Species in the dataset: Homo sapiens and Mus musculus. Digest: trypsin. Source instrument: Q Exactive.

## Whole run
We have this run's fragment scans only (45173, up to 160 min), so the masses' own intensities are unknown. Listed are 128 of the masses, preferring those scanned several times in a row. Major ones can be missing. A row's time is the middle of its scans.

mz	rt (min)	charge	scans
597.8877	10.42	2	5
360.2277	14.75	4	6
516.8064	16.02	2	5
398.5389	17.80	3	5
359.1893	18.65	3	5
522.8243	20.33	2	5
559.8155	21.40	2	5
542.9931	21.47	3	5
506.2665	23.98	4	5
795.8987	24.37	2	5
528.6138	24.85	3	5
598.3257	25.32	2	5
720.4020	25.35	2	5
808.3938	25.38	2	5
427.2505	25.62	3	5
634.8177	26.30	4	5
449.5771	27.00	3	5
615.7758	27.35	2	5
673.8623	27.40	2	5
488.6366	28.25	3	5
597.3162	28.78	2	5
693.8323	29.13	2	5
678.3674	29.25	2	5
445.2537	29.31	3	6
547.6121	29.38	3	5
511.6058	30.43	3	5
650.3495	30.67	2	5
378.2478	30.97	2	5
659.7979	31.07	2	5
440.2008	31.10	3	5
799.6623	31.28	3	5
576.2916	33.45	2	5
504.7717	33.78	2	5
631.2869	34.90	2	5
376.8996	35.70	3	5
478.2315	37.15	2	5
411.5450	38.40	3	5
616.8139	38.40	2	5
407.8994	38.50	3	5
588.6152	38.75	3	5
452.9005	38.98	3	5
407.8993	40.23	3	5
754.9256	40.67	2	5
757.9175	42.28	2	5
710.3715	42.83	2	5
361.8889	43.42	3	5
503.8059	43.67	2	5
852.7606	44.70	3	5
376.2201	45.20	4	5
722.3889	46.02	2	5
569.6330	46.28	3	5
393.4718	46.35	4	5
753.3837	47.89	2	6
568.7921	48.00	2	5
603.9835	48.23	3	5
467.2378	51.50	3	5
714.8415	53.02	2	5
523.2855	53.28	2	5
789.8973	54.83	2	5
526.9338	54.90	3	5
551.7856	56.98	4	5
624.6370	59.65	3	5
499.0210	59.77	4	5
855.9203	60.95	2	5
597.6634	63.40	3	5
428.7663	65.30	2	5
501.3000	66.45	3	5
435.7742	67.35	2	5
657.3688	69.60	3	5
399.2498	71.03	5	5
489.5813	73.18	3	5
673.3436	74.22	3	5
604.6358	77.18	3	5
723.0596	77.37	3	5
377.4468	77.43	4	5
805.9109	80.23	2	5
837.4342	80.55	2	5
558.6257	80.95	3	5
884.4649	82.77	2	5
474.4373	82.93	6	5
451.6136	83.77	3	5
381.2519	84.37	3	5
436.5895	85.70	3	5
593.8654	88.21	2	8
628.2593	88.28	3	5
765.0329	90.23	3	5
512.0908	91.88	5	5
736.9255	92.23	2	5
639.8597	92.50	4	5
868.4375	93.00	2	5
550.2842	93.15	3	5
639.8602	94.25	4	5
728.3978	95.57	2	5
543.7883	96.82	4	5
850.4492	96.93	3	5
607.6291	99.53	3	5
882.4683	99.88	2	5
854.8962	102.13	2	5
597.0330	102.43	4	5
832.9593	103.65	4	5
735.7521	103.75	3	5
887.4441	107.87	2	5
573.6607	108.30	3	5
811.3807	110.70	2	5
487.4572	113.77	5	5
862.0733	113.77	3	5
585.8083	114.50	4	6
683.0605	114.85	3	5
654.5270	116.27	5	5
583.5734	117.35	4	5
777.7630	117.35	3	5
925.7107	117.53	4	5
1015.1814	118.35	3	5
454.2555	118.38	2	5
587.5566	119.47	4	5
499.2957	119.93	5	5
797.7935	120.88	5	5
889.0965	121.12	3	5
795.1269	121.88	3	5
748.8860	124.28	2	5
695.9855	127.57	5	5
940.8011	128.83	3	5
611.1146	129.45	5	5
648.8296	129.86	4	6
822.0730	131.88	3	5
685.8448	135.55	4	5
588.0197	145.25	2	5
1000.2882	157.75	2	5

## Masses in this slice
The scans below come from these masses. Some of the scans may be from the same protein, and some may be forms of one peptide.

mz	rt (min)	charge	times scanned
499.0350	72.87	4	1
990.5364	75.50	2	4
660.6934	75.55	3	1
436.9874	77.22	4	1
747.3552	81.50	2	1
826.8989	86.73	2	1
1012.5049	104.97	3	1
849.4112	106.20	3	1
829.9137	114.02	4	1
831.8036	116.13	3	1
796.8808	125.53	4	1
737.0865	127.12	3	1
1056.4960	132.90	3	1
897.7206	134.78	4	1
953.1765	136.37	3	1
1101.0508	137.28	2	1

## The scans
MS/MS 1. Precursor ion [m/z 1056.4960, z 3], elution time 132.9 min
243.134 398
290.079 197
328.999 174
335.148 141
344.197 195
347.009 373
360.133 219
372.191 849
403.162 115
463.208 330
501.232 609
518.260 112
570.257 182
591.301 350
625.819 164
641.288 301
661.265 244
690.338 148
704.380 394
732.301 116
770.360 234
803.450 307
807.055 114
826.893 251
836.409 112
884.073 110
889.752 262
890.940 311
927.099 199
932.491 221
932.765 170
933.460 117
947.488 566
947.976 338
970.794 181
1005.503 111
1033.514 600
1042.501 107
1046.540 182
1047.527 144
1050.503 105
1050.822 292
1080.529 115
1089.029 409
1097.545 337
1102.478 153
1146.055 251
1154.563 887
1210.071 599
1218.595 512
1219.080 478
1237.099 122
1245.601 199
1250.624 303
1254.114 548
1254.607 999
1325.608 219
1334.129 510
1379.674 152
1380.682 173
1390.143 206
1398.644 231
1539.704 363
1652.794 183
Call: [-17.0265]-QFLEC[+57.0215]AQNQGDIKLC[+57.0215]EGFNEVLKQC[+57.0215]R
P(correct): 0.99
Identified fragments: {"y2": 335.148, "y3": 463.208, "y4": 591.301, "y5": 704.380, "y6": 803.450, "y7": 932.491, "y8": 1046.540, "y10": 1250.624, "y10(2+)": 625.819, "y11": 1379.674, "y11(2+)": 690.338, "y12": 1539.704, "y12(2+)": 770.360, "y13": 1652.794, "y13(2+)": 826.893, "y14(2+)": 890.940, "y15(2+)": 947.488, "y17(2+)": 1033.514, "y18(2+)": 1097.545, "y19(2+)": 1154.563, "y20(2+)": 1218.595, "y21(2+)": 1254.114, "y22(2+)": 1334.129, "y23(2+)": 1398.644, "y23(3+)": 932.765, "b3": 372.191, "b4": 501.232, "b5": 661.265, "b6": 732.301, "b9": 1102.478, "y18-NH3(2+)": 1089.029, "y19-NH3(2+)": 1146.055, "y20-NH3(2+)": 1210.071, "y21-NH3(2+)": 1245.601, "y22-NH3(2+)": 1325.608, "y23-NH3(2+)": 1390.143, "a3": 344.197, "precursor-H2O(3+)": 1050.503, "precursor-NH3(3+)": 1050.822, "int. LE": 243.134, "int. EC[+57.0215]": 290.079, "int. C[+57.0215]AQ": 360.133, "int. LEC[+57.0215]": 403.162, "y21(2+) isotope": 1254.607, "y11 isotope": 1380.682}

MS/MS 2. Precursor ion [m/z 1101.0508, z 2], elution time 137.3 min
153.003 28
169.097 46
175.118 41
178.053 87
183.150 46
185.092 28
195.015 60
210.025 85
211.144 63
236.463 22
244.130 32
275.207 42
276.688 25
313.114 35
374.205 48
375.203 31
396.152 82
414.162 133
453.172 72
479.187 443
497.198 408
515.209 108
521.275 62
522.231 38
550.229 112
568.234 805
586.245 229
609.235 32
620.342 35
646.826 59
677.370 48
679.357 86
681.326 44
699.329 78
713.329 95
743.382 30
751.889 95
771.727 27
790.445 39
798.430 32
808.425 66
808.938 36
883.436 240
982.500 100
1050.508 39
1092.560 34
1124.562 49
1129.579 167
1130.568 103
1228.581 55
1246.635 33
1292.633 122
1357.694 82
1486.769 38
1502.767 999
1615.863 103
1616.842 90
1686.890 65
Call: [-17.0265]-QSGGTTALPLYFVGLYC[+57.0215]DKK
P(correct): 0.99
Identified fragments: {"y2": 275.207, "y5": 713.329, "y7": 883.436, "y8": 982.500, "y9": 1129.579, "y10": 1292.633, "y10(2+)": 646.826, "y12": 1502.767, "y12(2+)": 751.889, "y13": 1615.863, "y13(2+)": 808.425, "y14": 1686.890, "b4": 313.114, "b5": 414.162, "b6": 515.209, "b7": 586.245, "b8": 699.329, "y12-NH3(2+)": 743.382, "b5-H2O": 396.152, "b6-H2O": 497.198, "b7-H2O": 568.234, "b8-H2O": 681.326, "int. LP-CO": 183.150, "int. LP": 211.144, "int. DK": 244.130, "int. PLY": 374.205, "int. PLYF": 521.275, "int. PLYFV": 620.342}

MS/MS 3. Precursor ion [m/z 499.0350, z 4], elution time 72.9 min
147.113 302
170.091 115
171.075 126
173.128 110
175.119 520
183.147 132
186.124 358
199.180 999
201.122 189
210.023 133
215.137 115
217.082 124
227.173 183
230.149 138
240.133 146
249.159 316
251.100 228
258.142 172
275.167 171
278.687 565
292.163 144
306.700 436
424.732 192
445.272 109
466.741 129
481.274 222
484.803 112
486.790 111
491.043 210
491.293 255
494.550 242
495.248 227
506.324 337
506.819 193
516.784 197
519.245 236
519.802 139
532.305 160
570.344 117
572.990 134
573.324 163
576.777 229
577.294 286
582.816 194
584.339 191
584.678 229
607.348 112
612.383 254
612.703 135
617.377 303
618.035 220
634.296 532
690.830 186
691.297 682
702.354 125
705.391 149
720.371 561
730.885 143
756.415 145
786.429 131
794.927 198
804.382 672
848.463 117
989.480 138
Call: IYKKGDIVDIKGMGTVQK
P(correct): 0.99
Identified fragments: {"y1": 147.113, "y2": 275.167, "y5": 532.305, "y7": 720.371, "y8": 848.463, "y8(2+)": 424.732, "y9(2+)": 481.274, "y14(2+)": 730.885, "y15(2+)": 794.927, "y16(3+)": 572.990, "b6": 705.391, "b9(2+)": 516.784, "b10(2+)": 573.324, "y2-NH3": 258.142, "y7-H2O": 702.354, "y15-NH3(2+)": 786.429, "a2": 249.159}

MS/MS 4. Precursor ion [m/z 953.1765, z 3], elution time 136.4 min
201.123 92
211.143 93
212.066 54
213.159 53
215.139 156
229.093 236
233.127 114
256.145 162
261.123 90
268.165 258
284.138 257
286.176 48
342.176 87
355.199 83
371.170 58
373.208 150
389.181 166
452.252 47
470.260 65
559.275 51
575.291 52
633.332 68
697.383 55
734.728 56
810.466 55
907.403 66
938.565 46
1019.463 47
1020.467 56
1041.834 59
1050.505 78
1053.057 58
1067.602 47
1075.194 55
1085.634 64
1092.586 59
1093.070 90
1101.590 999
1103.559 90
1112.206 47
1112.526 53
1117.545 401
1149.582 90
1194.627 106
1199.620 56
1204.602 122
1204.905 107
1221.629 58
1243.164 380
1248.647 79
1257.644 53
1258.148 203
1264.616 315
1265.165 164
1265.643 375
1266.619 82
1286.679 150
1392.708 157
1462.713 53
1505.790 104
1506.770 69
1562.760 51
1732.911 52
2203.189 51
Call: ATISPWPGTTLNLLKFPIC[+57.0215]NPTPYR
P(correct): 0.99
Identified fragments: {"y5": 633.332, "y7": 907.403, "y9": 1117.545, "y9(2+)": 559.275, "y10": 1264.616, "y11": 1392.708, "y12": 1505.790, "y14": 1732.911, "y18(2+)": 1053.057, "y19(2+)": 1101.590, "y20(2+)": 1194.627, "y21(2+)": 1243.164, "y22(2+)": 1286.679, "b3": 286.176, "b4": 373.208, "b5": 470.260, "y19-H2O(2+)": 1092.586, "y19-NH3(2+)": 1093.070, "b3-H2O": 268.165, "b4-H2O": 355.199, "b5-H2O": 452.252, "b12-H2O": 1221.629, "int. IS": 201.123, "int. PI": 211.143, "int. TI": 215.139, "int. PY-CO": 233.127, "int. PW-CO": 256.145, "int. PY": 261.123, "int. PW": 284.138, "int. SPW": 371.170}

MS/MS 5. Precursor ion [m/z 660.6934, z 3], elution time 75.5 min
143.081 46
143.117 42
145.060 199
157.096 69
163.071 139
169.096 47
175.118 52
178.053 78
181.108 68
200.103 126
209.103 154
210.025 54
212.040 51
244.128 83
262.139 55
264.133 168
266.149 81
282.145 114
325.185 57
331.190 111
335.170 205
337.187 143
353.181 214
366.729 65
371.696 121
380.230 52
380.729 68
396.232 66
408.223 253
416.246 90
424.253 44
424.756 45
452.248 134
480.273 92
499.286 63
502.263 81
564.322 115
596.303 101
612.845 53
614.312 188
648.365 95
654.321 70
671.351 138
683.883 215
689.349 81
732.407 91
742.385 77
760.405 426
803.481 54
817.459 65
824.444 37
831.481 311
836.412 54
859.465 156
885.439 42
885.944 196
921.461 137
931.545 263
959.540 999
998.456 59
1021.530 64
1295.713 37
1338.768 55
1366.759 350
Call: AAPRPAPVAQPPAAAPPSAVGS
P(correct): 0.99
Identified fragments: {"y2": 163.071, "y3": 262.139, "y7": 614.312, "y12": 1021.530, "b2": 143.081, "b4": 396.232, "b6": 564.322, "b7(2+)": 331.190, "b8(2+)": 380.729, "b9": 831.481, "b9(2+)": 416.246, "b10": 959.540, "b10(2+)": 480.273, "b13(2+)": 612.845, "b14": 1295.713, "b14(2+)": 648.365, "b15": 1366.759, "b15(2+)": 683.883, "b16(2+)": 732.407, "b18(2+)": 824.444, "y2-H2O": 145.060, "y3-H2O": 244.128, "y7-H2O": 596.303, "a9": 803.481, "a10": 931.545, "a15": 1338.768, "int. VG": 157.096, "int. AP": 169.096, "int. AQ": 200.103, "int. PPS-H2O": 264.133, "int. PAP": 266.149, "int. PPS": 282.145, "int. PPAA": 337.187, "int. APPS": 353.181, "int. PPAAA": 408.223, "int. PPSAV": 452.248}

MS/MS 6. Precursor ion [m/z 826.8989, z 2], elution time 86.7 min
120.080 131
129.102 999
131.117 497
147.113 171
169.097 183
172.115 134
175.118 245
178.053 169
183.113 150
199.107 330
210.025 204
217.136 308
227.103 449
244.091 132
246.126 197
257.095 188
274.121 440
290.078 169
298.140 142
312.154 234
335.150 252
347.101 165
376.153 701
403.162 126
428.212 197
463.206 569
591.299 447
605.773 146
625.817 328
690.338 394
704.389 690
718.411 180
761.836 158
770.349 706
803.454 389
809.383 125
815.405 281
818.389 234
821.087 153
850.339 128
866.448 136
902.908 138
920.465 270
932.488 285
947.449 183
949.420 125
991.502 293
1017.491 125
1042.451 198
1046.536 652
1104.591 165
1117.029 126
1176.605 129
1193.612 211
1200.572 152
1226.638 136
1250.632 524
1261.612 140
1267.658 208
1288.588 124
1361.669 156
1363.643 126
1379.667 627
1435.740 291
Against scan 1, the neutral mass is about 1514.68 Da lighter. Recurring here: scan 1's y6, y7, y8, y10, y10(2+), y11, y11(2+) and y12(2+).
Call: LC[+57.0215]EGFNEVLKQC[+57.0215]R
P(correct): 0.99
Identified fragments: {"y1": 175.118, "y2": 335.150, "y3": 463.206, "y4": 591.299, "y5": 704.389, "y6": 803.454, "y7": 932.488, "y8": 1046.536, "y9": 1193.612, "y10": 1250.632, "y10(2+)": 625.817, "y11": 1379.667, "y11(2+)": 690.338, "y12(2+)": 770.349, "b2": 274.121, "b3": 403.162, "b7": 850.339, "b8": 949.420, "y11-H2O": 1361.669, "y12-NH3(2+)": 761.836, "a2": 246.126, "precursor-NH3(2+)": 818.389, "int. NE": 244.091, "int. C[+57.0215]E": 290.078, "int. C[+57.0215]EG": 347.101, "immonium F": 120.080}

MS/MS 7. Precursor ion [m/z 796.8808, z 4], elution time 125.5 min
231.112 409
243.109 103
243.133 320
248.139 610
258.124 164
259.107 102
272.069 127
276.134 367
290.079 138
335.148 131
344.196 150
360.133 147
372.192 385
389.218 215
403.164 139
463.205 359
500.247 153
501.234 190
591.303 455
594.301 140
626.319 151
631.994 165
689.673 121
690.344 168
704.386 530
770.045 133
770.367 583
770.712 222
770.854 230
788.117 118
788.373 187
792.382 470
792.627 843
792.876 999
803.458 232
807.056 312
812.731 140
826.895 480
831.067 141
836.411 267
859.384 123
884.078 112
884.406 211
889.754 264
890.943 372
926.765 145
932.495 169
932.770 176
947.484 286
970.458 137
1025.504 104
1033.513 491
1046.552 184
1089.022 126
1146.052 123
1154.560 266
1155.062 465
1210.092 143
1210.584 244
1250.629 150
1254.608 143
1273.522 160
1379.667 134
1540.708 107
Relative to scan 1, this peptide measures about 17.03 Da heavier. Shared peaks include that scan's y11(2+), y12(2+), y13(2+), y14(2+), y15(2+), y17(2+), y19(2+) and y23(3+). Shifted by that mass: that scan's b3 to 389.218.
Call: QFLEC[+57.0215]AQNQGDIKLC[+57.0215]EGFNEVLKQC[+57.0215]R
P(correct): 0.99
Identified fragments: {"y2": 335.148, "y3": 463.205, "y4": 591.303, "y5": 704.386, "y6": 803.458, "y7": 932.495, "y8": 1046.552, "y10": 1250.629, "y11": 1379.667, "y11(2+)": 690.344, "y12(2+)": 770.367, "y13(2+)": 826.895, "y14(2+)": 890.943, "y14(3+)": 594.301, "y15(2+)": 947.484, "y15(3+)": 631.994, "y17(2+)": 1033.513, "y19(2+)": 1154.560, "y19(3+)": 770.045, "y20(3+)": 812.731, "y21(3+)": 836.411, "y22(3+)": 889.754, "y23(3+)": 932.770, "y24(3+)": 970.458, "b2": 276.134, "b3": 389.218, "y18-NH3(2+)": 1089.022, "y19-NH3(2+)": 1146.052, "y20-NH3(2+)": 1210.092, "b2-H2O": 258.124, "b2-NH3": 259.107, "b3-NH3": 372.192, "b4-H2O": 500.247, "b4-NH3": 501.234, "b7-H2O": 859.384, "b11-H2O": 1273.522, "a2": 248.139, "precursor-H2O(4+)": 792.382, "precursor-NH3(4+)": 792.627, "int. QN": 243.109, "int. LE": 243.133, "int. EC[+57.0215]-H2O": 272.069, "int. EC[+57.0215]": 290.079, "int. C[+57.0215]AQ": 360.133, "int. LEC[+57.0215]": 403.164, "precursor-NH3(4+) isotope": 792.876, "y19(2+) isotope": 1155.062, "y20-NH3(2+) isotope": 1210.584}

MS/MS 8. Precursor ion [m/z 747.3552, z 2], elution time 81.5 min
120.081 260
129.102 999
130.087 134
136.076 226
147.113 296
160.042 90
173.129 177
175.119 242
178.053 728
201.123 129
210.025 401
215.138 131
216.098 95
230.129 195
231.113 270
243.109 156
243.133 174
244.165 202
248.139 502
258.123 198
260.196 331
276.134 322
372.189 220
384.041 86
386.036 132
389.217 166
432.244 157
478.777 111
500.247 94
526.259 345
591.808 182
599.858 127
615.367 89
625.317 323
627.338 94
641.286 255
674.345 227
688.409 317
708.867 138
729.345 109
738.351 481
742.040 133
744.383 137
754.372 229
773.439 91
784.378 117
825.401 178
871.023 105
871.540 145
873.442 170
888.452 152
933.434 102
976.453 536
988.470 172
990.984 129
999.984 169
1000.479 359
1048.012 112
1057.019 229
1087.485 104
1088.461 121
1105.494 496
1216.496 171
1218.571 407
Call: QFLECAQNQGDIK
P(correct): 0.99
Identified fragments: {"y1": 147.113, "y2": 260.196, "y4": 432.244, "y6": 674.345, "y8": 873.442, "y9": 976.453, "y10": 1105.494, "y11": 1218.571, "b2": 276.134, "b3": 389.217, "y1-H2O": 129.102, "y1-NH3": 130.087, "y10-H2O": 1087.485, "y10-NH3": 1088.461, "b2-H2O": 258.123, "b3-NH3": 372.189, "b4-H2O": 500.247, "b11-H2O": 1216.496, "a2": 248.139, "precursor-H2O(2+)": 738.351, "immonium F": 120.081}

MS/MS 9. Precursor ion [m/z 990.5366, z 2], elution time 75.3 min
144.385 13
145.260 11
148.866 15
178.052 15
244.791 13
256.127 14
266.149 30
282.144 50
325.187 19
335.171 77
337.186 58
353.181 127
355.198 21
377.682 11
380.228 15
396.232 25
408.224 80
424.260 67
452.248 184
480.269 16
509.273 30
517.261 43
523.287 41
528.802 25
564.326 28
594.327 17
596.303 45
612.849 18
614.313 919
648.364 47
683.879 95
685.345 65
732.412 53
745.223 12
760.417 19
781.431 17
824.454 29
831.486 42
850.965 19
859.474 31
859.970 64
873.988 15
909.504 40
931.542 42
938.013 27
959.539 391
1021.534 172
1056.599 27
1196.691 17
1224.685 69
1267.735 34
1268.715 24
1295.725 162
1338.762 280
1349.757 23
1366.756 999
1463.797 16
The same neutral mass as scan 5, at another charge and at about the same time. Recurring here: that scan's b14, b14(2+), b15, b15(2+), b16(2+), b18(2+), y7 and y12.
Call: AAPRPAPVAQPPAAAPPSAVGS
P(correct): 0.99
Identified fragments: {"y6": 517.261, "y7": 614.313, "y8": 685.345, "y12": 1021.534, "b4": 396.232, "b6": 564.326, "b9": 831.486, "b10": 959.539, "b11": 1056.599, "b11(2+)": 528.802, "b13": 1224.685, "b13(2+)": 612.849, "b14": 1295.725, "b14(2+)": 648.364, "b15": 1366.756, "b15(2+)": 683.879, "b16": 1463.797, "b16(2+)": 732.412, "b18(2+)": 824.454, "b19(2+)": 859.970, "b20(2+)": 909.504, "b21(2+)": 938.013, "y7-H2O": 596.303, "b15-NH3": 1349.757, "b19-H2O(2+)": 850.965, "a10": 931.542, "a13": 1196.691, "a15": 1338.762, "int. PSA": 256.127, "int. PAP": 266.149, "int. PPS": 282.144, "int. PPAA": 337.186, "int. APPS": 353.181, "int. PSAV": 355.198, "int. PPAAA": 408.224, "int. PPSAV": 452.248, "int. PPSAVG": 509.273}

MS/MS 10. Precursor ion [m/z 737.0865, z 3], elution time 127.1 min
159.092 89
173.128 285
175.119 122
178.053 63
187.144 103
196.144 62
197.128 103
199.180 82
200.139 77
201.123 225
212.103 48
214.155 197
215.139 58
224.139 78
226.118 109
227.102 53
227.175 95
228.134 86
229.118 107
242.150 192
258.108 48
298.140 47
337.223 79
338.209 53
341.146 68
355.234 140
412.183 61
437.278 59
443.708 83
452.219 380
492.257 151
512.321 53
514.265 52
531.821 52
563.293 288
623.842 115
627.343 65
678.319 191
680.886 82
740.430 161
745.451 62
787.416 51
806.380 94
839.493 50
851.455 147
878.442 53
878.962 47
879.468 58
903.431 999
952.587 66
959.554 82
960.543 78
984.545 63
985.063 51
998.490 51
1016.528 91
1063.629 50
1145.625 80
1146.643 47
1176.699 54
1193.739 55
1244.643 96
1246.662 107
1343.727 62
Call: QLIVLGNKVDLLPQDAPGYR
P(correct): 0.99
Identified fragments: {"y1": 175.119, "y4": 492.257, "y5": 563.293, "y6": 678.319, "y7": 806.380, "y8": 903.431, "y8(2+)": 452.219, "y18(2+)": 984.545, "b2": 242.150, "b3": 355.234, "y8-NH3(2+)": 443.708, "b2-H2O": 224.139, "b3-H2O": 337.223, "b3-NH3": 338.209, "b4-NH3": 437.278, "b10-H2O(2+)": 531.821, "b11-NH3": 1176.699, "a2": 214.155, "int. LI-CO": 199.180, "int. DL-CO": 201.123, "int. PQ": 226.118, "int. LI": 227.175, "int. DL": 229.118, "int. PQD": 341.146, "int. PQDA": 412.183}

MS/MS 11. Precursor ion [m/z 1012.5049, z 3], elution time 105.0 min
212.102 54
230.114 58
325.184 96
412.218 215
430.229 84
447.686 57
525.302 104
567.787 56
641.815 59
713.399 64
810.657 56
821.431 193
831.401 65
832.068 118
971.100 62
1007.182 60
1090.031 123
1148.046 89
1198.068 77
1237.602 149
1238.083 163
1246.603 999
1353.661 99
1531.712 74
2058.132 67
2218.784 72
Call: SLQTLPTDSSTFDTDTFC[+57.0215]PPRPKPVAR selected as M+1
P(correct): 0.90
Identified fragments: {"y14(2+)": 821.431, "y19(2+)": 1090.031, "y21(2+)": 1198.068, "y22(2+)": 1246.603, "y24(2+)": 1353.661, "b4": 430.229, "y22-NH3(2+)": 1238.083, "b4-H2O": 412.218, "b5-H2O": 525.302, "int. QT-H2O": 212.102, "int. QT": 230.114}

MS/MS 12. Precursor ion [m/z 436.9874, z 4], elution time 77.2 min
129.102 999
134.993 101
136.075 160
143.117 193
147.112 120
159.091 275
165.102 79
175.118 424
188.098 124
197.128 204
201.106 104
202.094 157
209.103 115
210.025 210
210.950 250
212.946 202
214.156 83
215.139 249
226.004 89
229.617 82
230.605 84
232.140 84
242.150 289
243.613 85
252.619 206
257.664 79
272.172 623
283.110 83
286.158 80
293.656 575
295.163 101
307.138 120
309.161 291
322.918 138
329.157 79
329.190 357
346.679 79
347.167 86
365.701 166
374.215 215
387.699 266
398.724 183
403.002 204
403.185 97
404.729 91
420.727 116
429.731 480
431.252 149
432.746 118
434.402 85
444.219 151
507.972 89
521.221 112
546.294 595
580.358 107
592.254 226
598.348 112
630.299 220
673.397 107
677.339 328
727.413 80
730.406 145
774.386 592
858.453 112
Call: HAGHTLLQIPMGGKER
P(correct): 0.99
Identified fragments: {"y1": 175.118, "y5": 546.294, "y6": 677.339, "y7": 774.386, "y7(2+)": 387.699, "b2": 209.103, "b4": 403.185, "b4(2+)": 202.094, "b5(2+)": 252.619, "b6(2+)": 309.161, "b7": 730.406, "b7(2+)": 365.701, "b8": 858.453, "b8(2+)": 429.731, "b5-H2O(2+)": 243.613, "b8-H2O(2+)": 420.727}

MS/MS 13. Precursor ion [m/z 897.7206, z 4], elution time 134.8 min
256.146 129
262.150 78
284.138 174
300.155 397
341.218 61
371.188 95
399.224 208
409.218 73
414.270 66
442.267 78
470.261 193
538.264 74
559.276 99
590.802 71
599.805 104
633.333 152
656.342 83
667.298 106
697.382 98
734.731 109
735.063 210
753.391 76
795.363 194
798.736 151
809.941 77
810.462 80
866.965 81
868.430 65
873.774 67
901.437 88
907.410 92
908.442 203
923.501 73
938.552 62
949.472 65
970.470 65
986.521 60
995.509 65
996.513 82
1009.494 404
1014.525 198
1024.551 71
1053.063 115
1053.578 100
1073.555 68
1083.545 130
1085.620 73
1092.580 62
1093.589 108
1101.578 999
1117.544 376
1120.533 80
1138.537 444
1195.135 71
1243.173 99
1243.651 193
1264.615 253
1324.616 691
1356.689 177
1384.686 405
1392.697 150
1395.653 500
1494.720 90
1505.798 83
Call: GSEAIDRATISPWPGTTLNLLKFPIC[+57.0215]NPTPYR selected as M+2
P(correct): 0.99
Identified fragments: {"y5": 633.333, "y7": 907.410, "y9": 1117.544, "y9(2+)": 559.276, "y10": 1264.615, "y11": 1392.697, "y12": 1505.798, "y12(2+)": 753.391, "y13(2+)": 809.941, "y14(2+)": 866.965, "y15(2+)": 923.501, "y17(2+)": 1024.551, "y18(2+)": 1053.063, "y19(2+)": 1101.578, "y19(3+)": 734.731, "b9": 901.437, "b10": 1014.525, "b12(2+)": 599.805, "b13": 1384.686, "y19-H2O(2+)": 1092.580, "b10-H2O": 996.513, "b12-H2O(2+)": 590.802, "a10": 986.521, "a13": 1356.689, "int. AID": 300.155, "int. LNL": 341.218, "int. TISP": 399.224, "int. TLNL": 442.267, "int. PGTTL": 470.261, "y19(3+) isotope": 735.063}

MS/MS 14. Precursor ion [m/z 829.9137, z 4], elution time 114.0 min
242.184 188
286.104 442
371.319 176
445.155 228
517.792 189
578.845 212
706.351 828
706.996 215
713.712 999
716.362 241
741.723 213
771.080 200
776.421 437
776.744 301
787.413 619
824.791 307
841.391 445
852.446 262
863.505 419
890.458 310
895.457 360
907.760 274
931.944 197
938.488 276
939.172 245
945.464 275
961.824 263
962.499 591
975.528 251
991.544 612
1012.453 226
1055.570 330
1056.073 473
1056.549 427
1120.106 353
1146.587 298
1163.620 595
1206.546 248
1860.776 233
Call: DSTQAEEDLSEQEQNQLNVLKKHGYVVGR selected as M+2
P(correct): 0.90
Identified fragments: {"y7": 787.413, "y10(2+)": 578.845, "y17(2+)": 991.544, "y18(2+)": 1055.570, "y19(2+)": 1120.106, "y20(2+)": 1163.620, "y25(3+)": 961.824, "b3-H2O": 286.104, "int. AEED": 445.155, "y18(2+) isotope": 1056.073}

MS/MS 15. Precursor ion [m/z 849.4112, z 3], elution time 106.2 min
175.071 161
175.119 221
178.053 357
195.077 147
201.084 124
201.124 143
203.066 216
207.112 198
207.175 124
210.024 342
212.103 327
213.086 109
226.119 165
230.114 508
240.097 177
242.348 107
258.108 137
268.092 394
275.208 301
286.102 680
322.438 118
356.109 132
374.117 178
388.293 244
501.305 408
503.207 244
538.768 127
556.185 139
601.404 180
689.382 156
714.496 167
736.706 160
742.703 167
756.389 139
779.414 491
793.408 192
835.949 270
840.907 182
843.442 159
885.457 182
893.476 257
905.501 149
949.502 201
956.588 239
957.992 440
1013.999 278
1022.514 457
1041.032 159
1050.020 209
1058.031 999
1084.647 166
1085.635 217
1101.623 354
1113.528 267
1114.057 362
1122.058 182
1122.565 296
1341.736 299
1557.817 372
Call: DSTQAEEDLSEQEQNQLNVLKK
P(correct): 0.99
Identified fragments: {"y2": 275.208, "y3": 388.293, "y5": 601.404, "y8": 956.588, "y9": 1084.647, "y11": 1341.736, "y13": 1557.817, "y13(2+)": 779.414, "y14(2+)": 835.949, "y15(2+)": 893.476, "y16(2+)": 957.992, "y17(2+)": 1022.514, "y18(2+)": 1058.031, "y19(2+)": 1122.058, "b2": 203.066, "b5": 503.207, "y17-NH3(2+)": 1013.999, "b3-H2O": 286.102, "a2": 175.071, "int. LS": 201.124, "int. TQ-H2O": 212.103, "int. TQ": 230.114, "int. EQ-H2O": 240.097, "int. EQ": 258.108, "int. EED-H2O": 356.109, "int. EED": 374.117, "y19(2+) isotope": 1122.565}

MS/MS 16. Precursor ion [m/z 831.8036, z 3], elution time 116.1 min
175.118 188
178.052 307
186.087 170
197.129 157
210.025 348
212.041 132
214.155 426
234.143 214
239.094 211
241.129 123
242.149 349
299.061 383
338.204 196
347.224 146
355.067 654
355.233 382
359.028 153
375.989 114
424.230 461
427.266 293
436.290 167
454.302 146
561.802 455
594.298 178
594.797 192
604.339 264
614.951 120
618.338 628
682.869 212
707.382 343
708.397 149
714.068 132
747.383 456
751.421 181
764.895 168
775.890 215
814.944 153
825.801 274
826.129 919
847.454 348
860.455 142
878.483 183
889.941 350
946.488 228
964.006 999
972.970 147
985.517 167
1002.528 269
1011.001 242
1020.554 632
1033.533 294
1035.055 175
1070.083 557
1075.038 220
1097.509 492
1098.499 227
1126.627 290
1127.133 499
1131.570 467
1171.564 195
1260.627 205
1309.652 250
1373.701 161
Against scan 10, the neutral mass is about 284.15 Da heavier. The peaks in common include that scan's b2, b3 and y1. Moved by the same mass, divided by the ion's charge: scan 10's y5 to 847.454 (y7 here), y8(2+) to 594.298 (y10(2+) here), y18(2+) to 1126.627 (y20(2+) here).
Call: QLIVLGNKVDLLPQDAPGYRQR
P(correct): 0.90
Identified fragments: {"y1": 175.118, "y7": 847.454, "y7(2+)": 424.230, "y10(2+)": 594.298, "y12(2+)": 707.382, "y13(2+)": 764.895, "y15(2+)": 878.483, "y17(2+)": 964.006, "y18(2+)": 1020.554, "y19(2+)": 1070.083, "y20(2+)": 1126.627, "y20(3+)": 751.421, "b2": 242.149, "b3": 355.233, "b4": 454.302, "b3-NH3": 338.204, "b4-H2O": 436.290, "a2": 214.155, "precursor-H2O(3+)": 825.801, "precursor-NH3(3+)": 826.129, "y10(2+) isotope": 594.797, "y20(2+) isotope": 1127.133}

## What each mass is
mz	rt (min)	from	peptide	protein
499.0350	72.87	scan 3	IYKKGDIVDIKGMGTVQK	RPL21
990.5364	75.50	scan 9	AAPRPAPVAQPPAAAPPSAVGS	CHCHD2 (or a close relative)
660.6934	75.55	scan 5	AAPRPAPVAQPPAAAPPSAVGS	CHCHD2 (or a close relative)
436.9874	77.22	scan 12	HAGHTLLQIPMGGKER	NOA1
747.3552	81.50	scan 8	QFLECAQNQGDIK	CHCHD2 (or a close relative)
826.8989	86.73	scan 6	LC[+57.0215]EGFNEVLKQC[+57.0215]R	CHCHD2
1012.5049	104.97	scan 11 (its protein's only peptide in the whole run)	SLQTLPTDSSTFDTDTFC[+57.0215]PPRPKPVAR selected as M+1	MIEF1 (rests on one peptide)
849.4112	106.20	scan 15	DSTQAEEDLSEQEQNQLNVLKK	NOA1
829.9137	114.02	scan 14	DSTQAEEDLSEQEQNQLNVLKKHGYVVGR selected as M+2	NOA1
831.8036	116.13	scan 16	QLIVLGNKVDLLPQDAPGYRQR	NOA1
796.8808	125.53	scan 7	QFLEC[+57.0215]AQNQGDIKLC[+57.0215]EGFNEVLKQC[+57.0215]R	CHCHD2
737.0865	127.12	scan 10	QLIVLGNKVDLLPQDAPGYR	NOA1
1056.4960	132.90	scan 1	[-17.0265]-QFLEC[+57.0215]AQNQGDIKLC[+57.0215]EGFNEVLKQC[+57.0215]R	CHCHD2
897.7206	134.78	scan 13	GSEAIDRATISPWPGTTLNLLKFPIC[+57.0215]NPTPYR selected as M+2	NOA1
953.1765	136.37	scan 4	ATISPWPGTTLNLLKFPIC[+57.0215]NPTPYR	NOA1
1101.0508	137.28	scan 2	[-17.0265]-QSGGTTALPLYFVGLYC[+57.0215]DKK	MRPL44

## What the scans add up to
- Scans 1, 5, 6, 7, 8 and 9: 4 peptides of Coiled-coil-helix-coiled-coil-helix domain-containing protein 2 (CHCHD2, Q9Y6H1). These scans cover residues 24-45 and 120-145 of its 151 residues. 2 of the peptides could also come from a close relative.
- Scans 4, 10, 12, 13, 14, 15 and 16: 7 peptides of Nitric oxide-associated protein 1 (NOA1, Q8NC60). These scans cover residues 242-263, 368-399, 410-438 and 581-596 of its 698 residues.